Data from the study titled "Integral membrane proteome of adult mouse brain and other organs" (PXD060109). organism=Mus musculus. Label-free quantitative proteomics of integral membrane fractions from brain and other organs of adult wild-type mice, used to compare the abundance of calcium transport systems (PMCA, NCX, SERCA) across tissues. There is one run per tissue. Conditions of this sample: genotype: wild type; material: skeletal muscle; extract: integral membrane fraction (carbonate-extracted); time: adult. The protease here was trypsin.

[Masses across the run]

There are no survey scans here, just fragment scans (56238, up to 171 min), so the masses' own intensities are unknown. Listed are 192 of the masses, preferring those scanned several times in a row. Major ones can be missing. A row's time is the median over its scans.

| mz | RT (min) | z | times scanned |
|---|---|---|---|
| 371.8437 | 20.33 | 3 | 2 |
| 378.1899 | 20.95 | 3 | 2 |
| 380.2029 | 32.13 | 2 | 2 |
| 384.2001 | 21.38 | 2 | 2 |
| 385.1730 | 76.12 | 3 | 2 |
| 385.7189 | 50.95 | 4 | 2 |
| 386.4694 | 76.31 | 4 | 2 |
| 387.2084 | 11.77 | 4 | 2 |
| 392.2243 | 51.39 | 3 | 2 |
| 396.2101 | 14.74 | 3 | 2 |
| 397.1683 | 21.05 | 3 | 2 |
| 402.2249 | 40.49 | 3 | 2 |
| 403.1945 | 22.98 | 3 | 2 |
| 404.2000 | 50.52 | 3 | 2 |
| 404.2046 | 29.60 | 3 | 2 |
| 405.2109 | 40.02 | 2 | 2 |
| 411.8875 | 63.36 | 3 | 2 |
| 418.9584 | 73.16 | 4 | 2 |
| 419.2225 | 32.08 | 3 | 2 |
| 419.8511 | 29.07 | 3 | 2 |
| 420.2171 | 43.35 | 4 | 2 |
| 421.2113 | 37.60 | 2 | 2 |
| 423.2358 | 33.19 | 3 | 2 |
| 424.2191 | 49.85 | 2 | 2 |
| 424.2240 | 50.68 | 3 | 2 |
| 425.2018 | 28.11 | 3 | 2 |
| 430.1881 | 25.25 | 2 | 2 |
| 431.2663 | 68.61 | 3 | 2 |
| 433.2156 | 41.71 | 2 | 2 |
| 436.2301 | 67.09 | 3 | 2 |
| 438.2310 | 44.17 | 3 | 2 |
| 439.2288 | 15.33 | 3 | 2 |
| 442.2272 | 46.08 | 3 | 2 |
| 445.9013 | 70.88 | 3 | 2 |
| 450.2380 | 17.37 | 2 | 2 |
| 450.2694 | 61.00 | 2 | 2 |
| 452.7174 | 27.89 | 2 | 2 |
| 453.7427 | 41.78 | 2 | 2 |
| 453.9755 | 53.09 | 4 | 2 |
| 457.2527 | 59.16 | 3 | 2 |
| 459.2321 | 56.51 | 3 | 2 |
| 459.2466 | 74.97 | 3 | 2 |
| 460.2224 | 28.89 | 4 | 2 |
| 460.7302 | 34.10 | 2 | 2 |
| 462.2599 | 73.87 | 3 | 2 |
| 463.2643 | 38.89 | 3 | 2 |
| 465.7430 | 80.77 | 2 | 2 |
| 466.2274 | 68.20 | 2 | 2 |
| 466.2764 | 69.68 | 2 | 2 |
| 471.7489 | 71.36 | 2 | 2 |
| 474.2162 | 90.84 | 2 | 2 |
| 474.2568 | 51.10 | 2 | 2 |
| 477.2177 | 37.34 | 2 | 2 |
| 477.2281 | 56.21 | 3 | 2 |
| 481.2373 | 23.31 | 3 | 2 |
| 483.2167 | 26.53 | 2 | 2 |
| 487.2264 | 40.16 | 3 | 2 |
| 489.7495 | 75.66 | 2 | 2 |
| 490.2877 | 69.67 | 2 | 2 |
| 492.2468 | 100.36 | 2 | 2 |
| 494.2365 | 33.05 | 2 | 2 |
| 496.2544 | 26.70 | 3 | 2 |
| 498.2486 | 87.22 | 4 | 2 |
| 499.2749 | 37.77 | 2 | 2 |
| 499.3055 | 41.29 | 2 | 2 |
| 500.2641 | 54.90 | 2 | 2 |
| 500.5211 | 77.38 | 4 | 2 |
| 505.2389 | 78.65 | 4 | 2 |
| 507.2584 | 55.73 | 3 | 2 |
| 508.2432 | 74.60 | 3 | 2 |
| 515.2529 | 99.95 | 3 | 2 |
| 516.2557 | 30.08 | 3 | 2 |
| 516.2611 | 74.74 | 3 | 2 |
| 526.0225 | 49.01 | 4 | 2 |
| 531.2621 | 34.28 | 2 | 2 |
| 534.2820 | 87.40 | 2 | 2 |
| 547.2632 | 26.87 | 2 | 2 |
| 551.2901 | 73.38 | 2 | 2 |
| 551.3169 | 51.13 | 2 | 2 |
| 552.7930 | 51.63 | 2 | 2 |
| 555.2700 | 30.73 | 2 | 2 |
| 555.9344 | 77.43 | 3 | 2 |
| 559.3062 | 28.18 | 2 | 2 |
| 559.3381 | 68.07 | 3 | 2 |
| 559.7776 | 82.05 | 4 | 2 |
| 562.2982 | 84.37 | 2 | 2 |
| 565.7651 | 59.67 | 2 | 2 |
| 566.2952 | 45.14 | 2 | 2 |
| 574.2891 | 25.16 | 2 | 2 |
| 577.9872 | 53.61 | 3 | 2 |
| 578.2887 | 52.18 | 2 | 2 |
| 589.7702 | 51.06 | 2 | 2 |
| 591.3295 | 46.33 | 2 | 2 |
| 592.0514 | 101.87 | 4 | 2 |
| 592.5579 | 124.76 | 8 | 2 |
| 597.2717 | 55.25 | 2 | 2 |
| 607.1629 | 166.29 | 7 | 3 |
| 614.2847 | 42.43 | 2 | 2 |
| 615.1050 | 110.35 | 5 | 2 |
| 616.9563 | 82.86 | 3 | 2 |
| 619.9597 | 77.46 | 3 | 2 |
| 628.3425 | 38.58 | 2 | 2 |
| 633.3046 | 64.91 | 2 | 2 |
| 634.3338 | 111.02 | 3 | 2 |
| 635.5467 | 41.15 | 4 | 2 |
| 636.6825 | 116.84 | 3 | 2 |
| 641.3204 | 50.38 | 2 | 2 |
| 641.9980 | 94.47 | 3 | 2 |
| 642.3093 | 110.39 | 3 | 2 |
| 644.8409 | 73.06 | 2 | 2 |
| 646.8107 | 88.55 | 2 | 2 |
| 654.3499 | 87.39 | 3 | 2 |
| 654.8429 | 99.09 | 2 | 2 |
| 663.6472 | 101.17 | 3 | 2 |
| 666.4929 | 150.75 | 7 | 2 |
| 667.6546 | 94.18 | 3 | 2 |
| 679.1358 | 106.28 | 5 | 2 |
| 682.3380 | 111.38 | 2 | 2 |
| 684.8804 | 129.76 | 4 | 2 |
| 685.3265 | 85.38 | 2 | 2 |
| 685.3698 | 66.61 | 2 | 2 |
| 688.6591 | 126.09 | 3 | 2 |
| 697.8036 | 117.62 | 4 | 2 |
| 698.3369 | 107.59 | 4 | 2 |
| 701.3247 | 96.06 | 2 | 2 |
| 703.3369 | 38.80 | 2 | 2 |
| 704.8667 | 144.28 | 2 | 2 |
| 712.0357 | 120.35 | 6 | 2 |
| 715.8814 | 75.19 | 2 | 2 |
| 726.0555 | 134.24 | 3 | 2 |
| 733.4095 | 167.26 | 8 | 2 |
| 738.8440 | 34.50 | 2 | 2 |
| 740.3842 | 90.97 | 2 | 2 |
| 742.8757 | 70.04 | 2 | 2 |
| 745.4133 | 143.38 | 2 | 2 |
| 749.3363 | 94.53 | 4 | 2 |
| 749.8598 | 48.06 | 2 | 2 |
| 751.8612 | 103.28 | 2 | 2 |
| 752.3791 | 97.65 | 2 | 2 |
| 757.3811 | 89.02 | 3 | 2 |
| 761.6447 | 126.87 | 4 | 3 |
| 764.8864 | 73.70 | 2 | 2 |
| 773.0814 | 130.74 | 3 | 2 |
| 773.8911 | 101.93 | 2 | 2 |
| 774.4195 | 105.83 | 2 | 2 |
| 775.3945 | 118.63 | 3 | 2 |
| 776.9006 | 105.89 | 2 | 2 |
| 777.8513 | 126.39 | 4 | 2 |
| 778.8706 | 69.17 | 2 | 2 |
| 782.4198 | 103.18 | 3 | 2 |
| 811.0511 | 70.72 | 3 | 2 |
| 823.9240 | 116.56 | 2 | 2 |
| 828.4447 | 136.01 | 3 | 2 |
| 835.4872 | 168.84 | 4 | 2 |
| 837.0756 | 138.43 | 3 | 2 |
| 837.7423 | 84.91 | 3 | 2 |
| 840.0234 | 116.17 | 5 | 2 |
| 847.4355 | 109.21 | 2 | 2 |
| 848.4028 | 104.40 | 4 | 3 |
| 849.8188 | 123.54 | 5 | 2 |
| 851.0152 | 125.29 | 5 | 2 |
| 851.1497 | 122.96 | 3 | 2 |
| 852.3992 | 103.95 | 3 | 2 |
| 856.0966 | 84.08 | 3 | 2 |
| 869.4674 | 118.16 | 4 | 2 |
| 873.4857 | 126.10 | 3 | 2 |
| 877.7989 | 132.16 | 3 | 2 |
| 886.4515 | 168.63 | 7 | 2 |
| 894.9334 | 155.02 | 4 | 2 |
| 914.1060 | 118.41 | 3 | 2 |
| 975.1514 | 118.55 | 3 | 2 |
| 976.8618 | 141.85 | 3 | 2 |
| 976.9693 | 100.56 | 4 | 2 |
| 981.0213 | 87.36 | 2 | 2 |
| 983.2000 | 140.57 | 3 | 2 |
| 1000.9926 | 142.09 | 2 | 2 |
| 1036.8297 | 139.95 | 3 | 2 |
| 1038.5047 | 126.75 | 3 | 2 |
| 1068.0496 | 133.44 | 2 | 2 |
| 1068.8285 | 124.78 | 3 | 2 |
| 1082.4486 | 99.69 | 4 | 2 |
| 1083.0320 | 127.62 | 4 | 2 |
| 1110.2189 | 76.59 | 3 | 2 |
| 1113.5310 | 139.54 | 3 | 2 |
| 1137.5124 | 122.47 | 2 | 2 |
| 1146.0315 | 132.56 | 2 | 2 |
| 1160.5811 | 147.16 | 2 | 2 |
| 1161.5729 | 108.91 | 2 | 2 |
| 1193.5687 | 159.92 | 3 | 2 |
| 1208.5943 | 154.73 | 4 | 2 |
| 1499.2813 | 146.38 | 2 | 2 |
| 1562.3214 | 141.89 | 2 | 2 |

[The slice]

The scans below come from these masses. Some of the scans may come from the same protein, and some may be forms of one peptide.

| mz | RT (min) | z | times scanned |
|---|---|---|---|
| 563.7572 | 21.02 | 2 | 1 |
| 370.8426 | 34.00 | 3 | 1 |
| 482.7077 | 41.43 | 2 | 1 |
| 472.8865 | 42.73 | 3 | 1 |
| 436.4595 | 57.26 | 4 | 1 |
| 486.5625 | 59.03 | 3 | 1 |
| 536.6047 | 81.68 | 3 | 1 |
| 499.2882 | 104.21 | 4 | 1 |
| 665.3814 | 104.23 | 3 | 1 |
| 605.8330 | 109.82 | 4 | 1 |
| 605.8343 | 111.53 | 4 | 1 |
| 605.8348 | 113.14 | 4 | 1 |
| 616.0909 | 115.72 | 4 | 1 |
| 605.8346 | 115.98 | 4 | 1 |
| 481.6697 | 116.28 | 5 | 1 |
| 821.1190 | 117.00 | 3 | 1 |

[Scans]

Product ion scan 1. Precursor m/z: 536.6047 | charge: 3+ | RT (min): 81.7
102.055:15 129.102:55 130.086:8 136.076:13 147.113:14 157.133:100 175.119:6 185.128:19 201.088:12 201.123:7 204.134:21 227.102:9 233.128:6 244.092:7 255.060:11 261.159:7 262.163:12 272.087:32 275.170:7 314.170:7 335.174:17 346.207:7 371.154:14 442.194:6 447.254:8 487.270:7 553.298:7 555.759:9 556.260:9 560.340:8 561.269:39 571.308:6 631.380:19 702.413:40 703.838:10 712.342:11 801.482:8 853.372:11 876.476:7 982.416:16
Fragment annotation: 147.113 is y1+ +K; 204.134 is y2+ +G; 335.174 is y3+ +M; 561.269 is y5+ +PE; 853.372 is y7+ +YE; 982.416 is y8+ +E; 555.759 is y9++ +K; 712.342 is y12++ +EAL; 185.128 is b2+ +AI; 314.170 is b3+ +E; 129.102 is y1-H2O+; 130.086 is y1-NH3+; 157.133 is a2+; 201.088 is int(EA); 227.102 is int(EP); 102.055 is immonium E; 136.076 is immonium Y; 556.260 is y9++ M+1
Best match: AIEALKEYEPEMGK (very strong, 99%)
From: Sarcoplasmic/endoplasmic reticulum calcium ATPase 1 (Atp2a1, Q8R429) (or a close relative)

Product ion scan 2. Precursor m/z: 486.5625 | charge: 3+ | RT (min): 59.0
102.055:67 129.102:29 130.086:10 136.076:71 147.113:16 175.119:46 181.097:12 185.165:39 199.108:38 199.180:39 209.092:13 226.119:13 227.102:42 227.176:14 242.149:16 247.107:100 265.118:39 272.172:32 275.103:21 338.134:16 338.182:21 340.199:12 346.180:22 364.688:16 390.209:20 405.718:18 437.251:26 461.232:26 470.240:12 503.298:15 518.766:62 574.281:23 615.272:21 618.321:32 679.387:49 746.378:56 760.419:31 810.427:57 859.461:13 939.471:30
Fragment annotation: 175.119 is y1+ +R; 338.182 is y2+ +Y; 437.251 is y3+ +V; 679.387 is y5+ +GK(+57.02); 340.199 is y5++; 810.427 is y6+ +M; 405.718 is y6++; 939.471 is y7+ +E; 470.240 is y7++; 518.766 is y8++ +P; 346.180 is y8+++; 461.232 is y7-H2O++; 574.281 is y9-H2O++; 275.103 is b2-H2O+; 102.055 is a1+; 265.118 is a2+; 199.108 is int(EP-CO); 209.092 is int(EP-H2O); 227.102 is int(EP); 136.076 is immonium Y
Best match: EYEPEMGK(+57.02)VYR (moderate, 75%)
From: Sarcoplasmic/endoplasmic reticulum calcium ATPase 1 (Atp2a1, Q8R429) (or a close relative), if the peptide is right

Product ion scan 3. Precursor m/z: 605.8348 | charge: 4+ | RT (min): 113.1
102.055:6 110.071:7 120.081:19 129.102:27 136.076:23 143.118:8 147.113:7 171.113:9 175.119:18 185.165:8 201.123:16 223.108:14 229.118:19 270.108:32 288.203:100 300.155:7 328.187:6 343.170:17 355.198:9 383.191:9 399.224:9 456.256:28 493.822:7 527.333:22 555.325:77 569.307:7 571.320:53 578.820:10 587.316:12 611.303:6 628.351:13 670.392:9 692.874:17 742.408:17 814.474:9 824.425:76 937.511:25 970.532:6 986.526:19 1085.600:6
Fragment annotation: 175.119 is y1+ +R; 288.203 is y2+ +I; 587.316 is y5+ +P(+15.99)AD; 814.474 is y7+ +KV; 986.526 is y9+ +GD; 1085.600 is y10+ +V; 578.820 is y11++ +A; 628.351 is y12++ +V; 692.874 is y13++ +E; 742.408 is y14++ +V; 343.170 is b3+ +ARD; 456.256 is b4+ +I; 555.325 is b5+ +V; 824.425 is b8+ +PGD; 937.511 is b9+ +I; 569.307 is y5-H2O+; 527.333 is a5+; 143.118 is int(VA-CO); 171.113 is int(VA); 201.123 is int(DI-CO); 229.118 is int(DI); 270.108 is int(PGD); 300.155 is int(EVA); 328.187 is int(DIV); 383.191 is int(PGDI); 399.224 is int(VEVA); 611.303 is int(PGDIVE); 102.055 is immonium E
Best match: ARDIVPGDIVEVAVGDKVP(+15.99)ADIR (very weak, 30%); else ARDIVPGDIVEVAVGDKVP(+15.99)ADLR (very weak, 30%)
From: Sarcoplasmic/endoplasmic reticulum calcium ATPase 1 (Atp2a1, Q8R429) (or a close relative), if the peptide is right

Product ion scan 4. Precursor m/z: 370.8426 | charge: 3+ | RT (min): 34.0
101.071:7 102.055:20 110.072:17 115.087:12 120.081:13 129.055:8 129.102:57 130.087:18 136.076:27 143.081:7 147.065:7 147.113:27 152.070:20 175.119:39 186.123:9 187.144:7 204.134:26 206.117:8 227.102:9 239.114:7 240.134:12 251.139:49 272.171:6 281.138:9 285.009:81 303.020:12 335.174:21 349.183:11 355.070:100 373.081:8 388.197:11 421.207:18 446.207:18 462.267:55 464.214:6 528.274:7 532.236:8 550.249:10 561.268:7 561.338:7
Against scan 1, this peptide measures about 497.29 Da lighter. Recurring here: that scan's y1+, y2+, y3+ and y5+.
Fragment annotation: 147.113 is y1+ +K; 204.134 is y2+ +G; 335.174 is y3+ +M; 464.214 is y4+ +E; 561.268 is y5+ +P; 281.138 is y5++; 421.207 is b3+ +KEY; 550.249 is b4+ +E; 129.102 is y1-H2O+; 130.087 is y1-NH3+; 186.123 is y2-H2O+; 446.207 is y4-H2O+; 240.134 is b2-H2O+; 532.236 is b4-H2O+; 102.055 is immonium E; 136.076 is immonium Y
Best match: KEYEPEMGK (very strong, 99%)
From: Sarcoplasmic/endoplasmic reticulum calcium ATPase 1 (Atp2a1, Q8R429) (or a close relative)

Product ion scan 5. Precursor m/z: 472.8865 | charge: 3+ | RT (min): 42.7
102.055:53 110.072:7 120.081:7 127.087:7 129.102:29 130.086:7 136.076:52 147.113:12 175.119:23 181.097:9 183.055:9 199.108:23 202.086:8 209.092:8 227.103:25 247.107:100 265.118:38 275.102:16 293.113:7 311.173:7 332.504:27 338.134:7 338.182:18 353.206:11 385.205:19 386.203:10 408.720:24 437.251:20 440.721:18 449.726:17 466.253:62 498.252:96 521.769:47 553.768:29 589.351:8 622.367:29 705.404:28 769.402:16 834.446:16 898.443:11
Fragment annotation: 175.119 is y1+ +R; 338.182 is y2+ +Y; 437.251 is y3+ +V; 622.367 is y5+ +GK; 769.402 is y6+ +M(+15.99); 385.205 is y6++; 898.443 is y7+ +E; 449.726 is y7++; 498.252 is y8++ +P; 332.504 is y8+++; 293.113 is b2+ +EY; 705.404 is y6-CH4SO+; 353.206 is y6-CH4SO++; 834.446 is y7-CH4SO+; 440.721 is y7-H2O++; 466.253 is y8-CH4SO++; 553.768 is y9-H2O++; 275.102 is b2-H2O+; 102.055 is a1+; 265.118 is a2+; 199.108 is int(EP-CO); 209.092 is int(EP-H2O); 227.103 is int(EP); 136.076 is immonium Y
Best match: EYEPEM(+15.99)GKVYR (very strong, 99%)
From: Sarcoplasmic/endoplasmic reticulum calcium ATPase 1 (Atp2a1, Q8R429) (or a close relative)

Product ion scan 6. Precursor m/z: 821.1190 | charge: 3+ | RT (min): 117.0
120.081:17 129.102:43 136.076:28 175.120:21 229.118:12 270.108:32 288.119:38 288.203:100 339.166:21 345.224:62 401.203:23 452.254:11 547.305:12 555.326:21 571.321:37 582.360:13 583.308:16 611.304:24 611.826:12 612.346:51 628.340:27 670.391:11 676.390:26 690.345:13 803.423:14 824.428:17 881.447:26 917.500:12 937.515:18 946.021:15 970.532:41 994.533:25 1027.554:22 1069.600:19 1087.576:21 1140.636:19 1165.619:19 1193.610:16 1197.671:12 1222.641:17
Fragment annotation: 175.120 is y1+ +R; 288.203 is y2+ +I; 571.321 is y5+ +PAD; 670.391 is y6+ +V; 970.532 is y9+ +GDK; 1069.600 is y10+ +V; 1140.636 is y11+ +A; 612.346 is b5+; 881.447 is b8+ +PGD; 994.533 is b9+ +I; 547.305 is b10++ +V; 1222.641 is b11+ +E; 611.826 is b11++; 946.021 is b18++; 1087.576 is b21++ +PAD; 229.118 is int(DI); 270.108 is int(PGD); 611.304 is int(PGDIVE)
Best match: ARD(+57.02)IVPGDIVEVAVGDKVPADIR (very weak, 30%); else (+57.02)-ARDIVPGDIVEVAVGDKVPADIR (very weak, 15%); else ARDIVPGD(+57.02)IVEVAVGDKVPADIR (very weak, 10%)
From: Sarcoplasmic/endoplasmic reticulum calcium ATPase 1 (Atp2a1, Q8R429) (or a close relative), if the peptide is right

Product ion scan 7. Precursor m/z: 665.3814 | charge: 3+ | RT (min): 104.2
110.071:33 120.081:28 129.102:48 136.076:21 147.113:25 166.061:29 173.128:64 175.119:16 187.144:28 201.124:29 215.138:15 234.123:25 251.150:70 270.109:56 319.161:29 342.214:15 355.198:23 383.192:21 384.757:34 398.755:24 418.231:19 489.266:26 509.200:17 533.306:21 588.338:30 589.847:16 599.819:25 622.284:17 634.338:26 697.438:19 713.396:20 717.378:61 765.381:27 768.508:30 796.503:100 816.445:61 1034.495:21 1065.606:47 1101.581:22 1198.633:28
Fragment annotation: 147.113 is y1+ +K; 319.161 is y3+ +GD; 418.231 is y4+ +V; 489.266 is y5+ +A; 588.338 is y6+ +V; 717.378 is y7+ +E; 816.445 is y8+ +V; 1101.581 is y11+ +GDI; 1198.633 is y12+ +P; 599.819 is y12++; 697.438 is b6+; 796.503 is b7+ +V; 398.755 is b7++; 1065.606 is b10+ +PGD; 533.306 is b10++; 589.847 is b11++ +I; 129.102 is y1-H2O+; 768.508 is a7+; 270.109 is int(PGD); 383.192 is int(PGDI)
Best match: IKARDIVPGDIVEVAVGDK (very strong, 99%)
From: Sarcoplasmic/endoplasmic reticulum calcium ATPase 1 (Atp2a1, Q8R429)

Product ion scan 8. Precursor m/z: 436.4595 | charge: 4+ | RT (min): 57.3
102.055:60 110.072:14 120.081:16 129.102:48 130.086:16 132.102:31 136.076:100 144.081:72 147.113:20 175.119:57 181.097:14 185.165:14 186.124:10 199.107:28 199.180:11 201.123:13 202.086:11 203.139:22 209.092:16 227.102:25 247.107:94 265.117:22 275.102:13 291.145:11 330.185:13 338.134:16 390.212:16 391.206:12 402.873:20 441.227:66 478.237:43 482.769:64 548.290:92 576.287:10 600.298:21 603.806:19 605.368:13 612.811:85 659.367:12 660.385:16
Compared with scan 5, this peptide measures about 326.17 Da heavier. The peaks in common include that scan's y1+. Moved by the same mass, divided by the ion's charge: that scan's y6++ to 548.290 (y9++ here), y7++ to 612.811 (y10++ here), y8+++ to 441.227 (y11+++ here).
Fragment annotation: 175.119 is y1+ +R; 181.097 is y3++ +AD; 390.212 is y6++ +VYR; 482.769 is y8++ +GK; 548.290 is y9++ +M; 612.811 is y10++ +E; 441.227 is y11+++ +P; 603.806 is y10-H2O++; 275.102 is b2-H2O+; 102.055 is a1+; 265.117 is a2+; 186.124 is int(GK); 199.107 is int(EP-CO); 209.092 is int(EP-H2O); 227.102 is int(EP); 391.206 is int(YRA); 136.076 is immonium Y
Best match: EYEPEMGKVYRADR (very strong, 99%)
From: Sarcoplasmic/endoplasmic reticulum calcium ATPase 1 (Atp2a1, Q8R429)

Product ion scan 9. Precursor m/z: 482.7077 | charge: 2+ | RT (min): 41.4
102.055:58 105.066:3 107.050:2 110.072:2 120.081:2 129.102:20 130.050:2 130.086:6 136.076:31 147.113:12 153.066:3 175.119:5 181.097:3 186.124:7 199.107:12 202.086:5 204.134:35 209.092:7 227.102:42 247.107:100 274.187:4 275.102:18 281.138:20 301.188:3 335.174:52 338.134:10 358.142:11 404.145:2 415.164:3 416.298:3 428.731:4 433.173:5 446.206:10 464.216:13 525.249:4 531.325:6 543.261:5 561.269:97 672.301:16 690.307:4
Relative to scan 4, this peptide measures about 146.11 Da lighter. Shared peaks include that scan's y1+, y2+, y3+, y4+, y5+ and y5++. Moved by the same mass: scan 4's b3+ to 275.102 (b2+ here), b4+ to 404.145 (b3+ here).
Fragment annotation: 147.113 is y1+ +K; 204.134 is y2+ +G; 335.174 is y3+ +M; 464.216 is y4+ +E; 561.269 is y5+ +P; 281.138 is y5++; 690.307 is y6+ +E; 275.102 is b2+ +E(-18.01)Y; 404.145 is b3+ +E; 129.102 is y1-H2O+; 130.086 is y1-NH3+; 186.124 is y2-H2O+; 446.206 is y4-H2O+; 543.261 is y5-H2O+; 672.301 is y6-H2O+; 247.107 is a2+; 199.107 is int(EP-CO); 209.092 is int(EP-H2O); 227.102 is int(EP); 358.142 is int(PEM); 415.164 is int(PEMG); 102.055 is immonium E; 136.076 is immonium Y
Best match: E(-18.01)YEPEMGK (weak, 50%); else EYE(-18.01)PEMGK (very weak, 35%)
From: Sarcoplasmic/endoplasmic reticulum calcium ATPase 1 (Atp2a1, Q8R429) (or a close relative)

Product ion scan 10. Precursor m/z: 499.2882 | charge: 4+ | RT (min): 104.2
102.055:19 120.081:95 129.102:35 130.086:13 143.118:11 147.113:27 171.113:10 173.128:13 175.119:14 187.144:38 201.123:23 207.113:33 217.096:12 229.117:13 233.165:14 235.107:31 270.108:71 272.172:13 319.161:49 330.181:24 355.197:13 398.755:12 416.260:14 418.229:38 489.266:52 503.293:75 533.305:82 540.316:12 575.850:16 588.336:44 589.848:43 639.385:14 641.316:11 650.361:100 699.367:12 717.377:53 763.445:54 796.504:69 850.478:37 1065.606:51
The same neutral mass as scan 7, at another charge and at about the same time. Recurring here: scan 7's b10++, b11++, y1+, y3+, y4+, y5+, y6+ and y7+.
Fragment annotation: 147.113 is y1+ +K; 319.161 is y3+ +GD; 418.229 is y4+ +V; 489.266 is y5+ +A; 588.336 is y6+ +V; 717.377 is y7+ +E; 796.504 is b7+; 398.755 is b7++; 1065.606 is b10+ +PGD; 533.305 is b10++; 589.848 is b11++ +I; 639.385 is b12++ +V; 129.102 is y1-H2O+; 130.086 is y1-NH3+; 699.367 is y7-H2O+; 143.118 is int(VA-CO); 171.113 is int(VA); 201.123 is int(DI-CO); 229.117 is int(DI); 270.108 is int(PGD); 102.055 is immonium E
Best match: IKARDIVPGDIVEVAVGDK (very strong, 99%)
From: Sarcoplasmic/endoplasmic reticulum calcium ATPase 1 (Atp2a1, Q8R429)
Probably co-isolated: FSLFSAAVR [z=2] - 175.119 is y1+; 235.107 is b2+; 416.260 is y4+; 503.293 is y5+; 650.361 is y6+; 763.445 is y7+; 850.478 is y8+

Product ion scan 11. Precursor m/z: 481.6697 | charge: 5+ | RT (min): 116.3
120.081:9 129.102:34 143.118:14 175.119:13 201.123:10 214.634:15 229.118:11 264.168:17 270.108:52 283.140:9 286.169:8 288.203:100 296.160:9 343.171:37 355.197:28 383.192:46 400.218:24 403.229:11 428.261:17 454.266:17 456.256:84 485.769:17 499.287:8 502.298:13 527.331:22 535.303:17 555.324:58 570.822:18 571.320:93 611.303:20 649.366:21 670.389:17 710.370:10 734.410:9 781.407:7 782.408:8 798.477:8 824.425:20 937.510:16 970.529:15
Fragment annotation: 175.119 is y1+ +R; 288.203 is y2+ +I; 403.229 is y3+ +D; 571.320 is y5+ +PA; 670.389 is y6+ +V; 798.477 is y7+ +K; 970.529 is y9+ +GD; 485.769 is y9++; 535.303 is y10++ +V; 570.822 is y11++ +A; 734.410 is y14++ +VEV; 343.171 is b3+ +ARD; 456.256 is b4+ +I; 555.324 is b5+ +V; 824.425 is b8+ +PGD; 937.510 is b9+ +I; 428.261 is a4+; 527.331 is a5+; 201.123 is int(DI-CO); 229.118 is int(DI); 270.108 is int(PGD); 383.192 is int(PGDI); 400.218 is int(VGDK); 611.303 is int(PGDIVE)
Best match: ARDIVPGDIVEVAVGDKVPADIR (weak, 50%); else ARDIVPGDIVEVAVGDKVPADLR (weak, 50%)
From: Sarcoplasmic/endoplasmic reticulum calcium ATPase 1 (Atp2a1, Q8R429) (or a close relative)

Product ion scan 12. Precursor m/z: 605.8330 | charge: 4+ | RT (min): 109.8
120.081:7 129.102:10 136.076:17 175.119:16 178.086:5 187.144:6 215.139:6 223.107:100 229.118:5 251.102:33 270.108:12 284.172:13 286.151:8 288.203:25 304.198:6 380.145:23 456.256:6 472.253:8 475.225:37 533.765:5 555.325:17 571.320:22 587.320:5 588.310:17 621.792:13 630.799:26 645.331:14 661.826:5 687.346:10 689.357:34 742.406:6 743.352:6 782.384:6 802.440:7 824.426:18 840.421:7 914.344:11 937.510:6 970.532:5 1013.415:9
Fragment annotation: no assignments
Best match: none found

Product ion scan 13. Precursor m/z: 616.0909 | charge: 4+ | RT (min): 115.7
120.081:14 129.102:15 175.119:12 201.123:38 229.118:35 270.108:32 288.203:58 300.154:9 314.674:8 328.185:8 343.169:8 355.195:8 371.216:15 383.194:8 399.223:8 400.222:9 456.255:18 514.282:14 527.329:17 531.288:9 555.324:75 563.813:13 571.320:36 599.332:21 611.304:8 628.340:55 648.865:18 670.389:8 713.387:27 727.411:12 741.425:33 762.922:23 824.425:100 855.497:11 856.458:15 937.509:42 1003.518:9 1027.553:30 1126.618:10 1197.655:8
Fragment annotation: 175.119 is y1+ +R; 288.203 is y2+ +I; 531.288 is y4+ +AD(+57.02); 628.340 is y5+ +P; 314.674 is y5++; 727.411 is y6+ +V; 855.497 is y7+ +K; 1027.553 is y9+ +GD; 514.282 is y9++; 1126.618 is y10+ +V; 563.813 is y10++; 1197.655 is y11+ +A; 599.332 is y11++; 648.865 is y12++ +V; 713.387 is y13++ +E; 762.922 is y14++ +V; 343.169 is b3+ +ARD; 456.255 is b4+ +I; 555.324 is b5+ +V; 824.425 is b8+ +PGD; 937.509 is b9+ +I; 527.329 is a5+; 201.123 is int(DI-CO); 229.118 is int(DI); 270.108 is int(PGD); 300.154 is int(EVA); 328.185 is int(DIV); 383.194 is int(PGDI); 399.223 is int(VEVA); 400.222 is int(VGDK); 611.304 is int(PGDIVE)
Best match: ARDIVPGDIVEVAVGDKVPAD(+57.02)IR (very weak, 35%); else ARDIVPGDIVEVAVGDKVPAD(+57.02)LR (very weak, 35%)
From: Sarcoplasmic/endoplasmic reticulum calcium ATPase 1 (Atp2a1, Q8R429) (or a close relative), if the peptide is right

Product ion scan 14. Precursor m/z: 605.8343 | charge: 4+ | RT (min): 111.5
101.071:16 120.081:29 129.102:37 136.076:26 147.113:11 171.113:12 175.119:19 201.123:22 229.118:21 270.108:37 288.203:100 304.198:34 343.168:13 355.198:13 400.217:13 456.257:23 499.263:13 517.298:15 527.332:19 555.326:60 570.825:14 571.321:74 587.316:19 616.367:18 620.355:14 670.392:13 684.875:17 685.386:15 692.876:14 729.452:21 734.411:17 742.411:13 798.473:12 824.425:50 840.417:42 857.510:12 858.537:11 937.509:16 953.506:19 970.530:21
Fragment annotation: no assignments
Best match: no peptide assigned

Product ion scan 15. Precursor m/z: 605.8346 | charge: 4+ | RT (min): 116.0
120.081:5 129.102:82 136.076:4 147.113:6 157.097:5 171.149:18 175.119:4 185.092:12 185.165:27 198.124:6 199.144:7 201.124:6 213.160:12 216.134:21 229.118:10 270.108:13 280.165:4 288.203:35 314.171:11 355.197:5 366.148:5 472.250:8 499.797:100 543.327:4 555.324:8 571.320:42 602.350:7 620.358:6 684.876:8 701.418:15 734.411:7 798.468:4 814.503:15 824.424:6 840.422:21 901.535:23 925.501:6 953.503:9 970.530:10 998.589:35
Fragment annotation: 175.119 is y1+ +R; 288.203 is y2+ +I; 571.320 is y5+ +PAD; 970.530 is y9+; 620.358 is y12++ +VAV; 684.876 is y13++ +E; 734.411 is y14++ +V; 555.324 is b5+; 840.422 is b8+ +P(+15.99)GD; 953.503 is b9+ +I; 925.501 is b18++
Best match: ARDIVP(+15.99)GDIVEVAVGDKVPADIR (very weak, 20%); else ARDIVP(+15.99)GDIVEVAVGDKVPADLR (very weak, 20%)
From: Sarcoplasmic/endoplasmic reticulum calcium ATPase 1 (Atp2a1, Q8R429) (or a close relative), if the peptide is right

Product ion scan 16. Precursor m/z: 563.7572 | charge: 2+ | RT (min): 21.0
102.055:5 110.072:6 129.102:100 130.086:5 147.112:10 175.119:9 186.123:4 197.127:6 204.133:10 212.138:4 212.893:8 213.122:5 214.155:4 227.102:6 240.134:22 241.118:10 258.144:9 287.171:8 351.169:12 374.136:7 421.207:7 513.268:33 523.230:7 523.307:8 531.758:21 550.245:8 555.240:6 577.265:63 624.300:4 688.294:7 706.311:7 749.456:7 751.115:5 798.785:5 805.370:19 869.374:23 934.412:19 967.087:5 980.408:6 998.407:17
Against scan 4, this peptide measures about 15.99 Da heavier. Recurring here: scan 4's b3+, b4+, y1+ and y2+. Moved by the same mass: scan 4's y3+ to 351.169, y5+ to 577.265.
Fragment annotation: 147.112 is y1+ +K; 204.133 is y2+ +G; 351.169 is y3+ +M(+15.99); 577.265 is y5+ +PE; 706.311 is y6+ +E; 869.374 is y7+ +Y; 998.407 is y8+ +E; 258.144 is b2+ +KE; 421.207 is b3+ +Y; 550.245 is b4+ +E; 980.408 is b8+; 129.102 is y1-H2O+; 130.086 is y1-NH3+; 186.123 is y2-H2O+; 287.171 is y3-CH4SO+; 513.268 is y5-CH4SO+; 688.294 is y6-H2O+; 805.370 is y7-CH4SO+; 934.412 is y8-CH4SO+; 240.134 is b2-H2O+; 241.118 is b2-NH3+; 531.758 is prec-CH4SO++; 555.240 is prec-NH3++; 227.102 is int(EP); 374.136 is int(PEM(+15.99)); 102.055 is immonium E
Best match: KEYEPEM(+15.99)GK (very strong, 98%)
From: Sarcoplasmic/endoplasmic reticulum calcium ATPase 1 (Atp2a1, Q8R429) (or a close relative)

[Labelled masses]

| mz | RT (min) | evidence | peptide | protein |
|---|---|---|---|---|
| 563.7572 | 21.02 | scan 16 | KEYEPEM(+15.99)GK | Atp2a1 (or a close relative) |
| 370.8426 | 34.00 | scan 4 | KEYEPEMGK | Atp2a1 (or a close relative) |
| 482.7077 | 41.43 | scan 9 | E(-18.01)YEPEMGK (site uncertain) | Atp2a1 (or a close relative) |
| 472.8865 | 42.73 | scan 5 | EYEPEM(+15.99)GKVYR | Atp2a1 (or a close relative) |
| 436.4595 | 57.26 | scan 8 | EYEPEMGKVYRADR | Atp2a1 |
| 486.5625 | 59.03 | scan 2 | EYEPEMGK(+57.02)VYR (uncertain) | Atp2a1 (or a close relative), if the peptide is right |
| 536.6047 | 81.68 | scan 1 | AIEALKEYEPEMGK | Atp2a1 (or a close relative) |
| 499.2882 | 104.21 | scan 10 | IKARDIVPGDIVEVAVGDK | Atp2a1 |
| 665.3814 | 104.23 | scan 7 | IKARDIVPGDIVEVAVGDK | Atp2a1 |
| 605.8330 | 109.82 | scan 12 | unassigned | - |
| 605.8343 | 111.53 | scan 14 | unassigned | - |
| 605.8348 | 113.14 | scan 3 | ARDIVPGDIVEVAVGDKVP(+15.99)ADIR (only a guess) | Atp2a1 (or a close relative), if the peptide is right |
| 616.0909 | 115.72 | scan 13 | ARDIVPGDIVEVAVGDKVPAD(+57.02)IR (only a guess) | Atp2a1 (or a close relative), if the peptide is right |
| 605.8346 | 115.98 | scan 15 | ARDIVP(+15.99)GDIVEVAVGDKVPADIR (only a guess) | Atp2a1 (or a close relative), if the peptide is right |
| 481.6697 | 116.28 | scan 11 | ARDIVPGDIVEVAVGDKVPADIR (I or L uncertain) | Atp2a1 (or a close relative) |
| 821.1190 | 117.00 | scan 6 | ARD(+57.02)IVPGDIVEVAVGDKVPADIR (only a guess) | Atp2a1 (or a close relative), if the peptide is right |

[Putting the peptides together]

- Scans 1, 4, 5, 7, 8, 9, 10, 11 and 16: 7 peptides of Sarcoplasmic/endoplasmic reticulum calcium ATPase 1 (Atp2a1, Q8R429). These scans cover residues 115-134 and 140-164 of its 994 residues. 5 of the peptides could also come from a close relative. Scans 2, 3, 6, 13 and 15 may belong here too.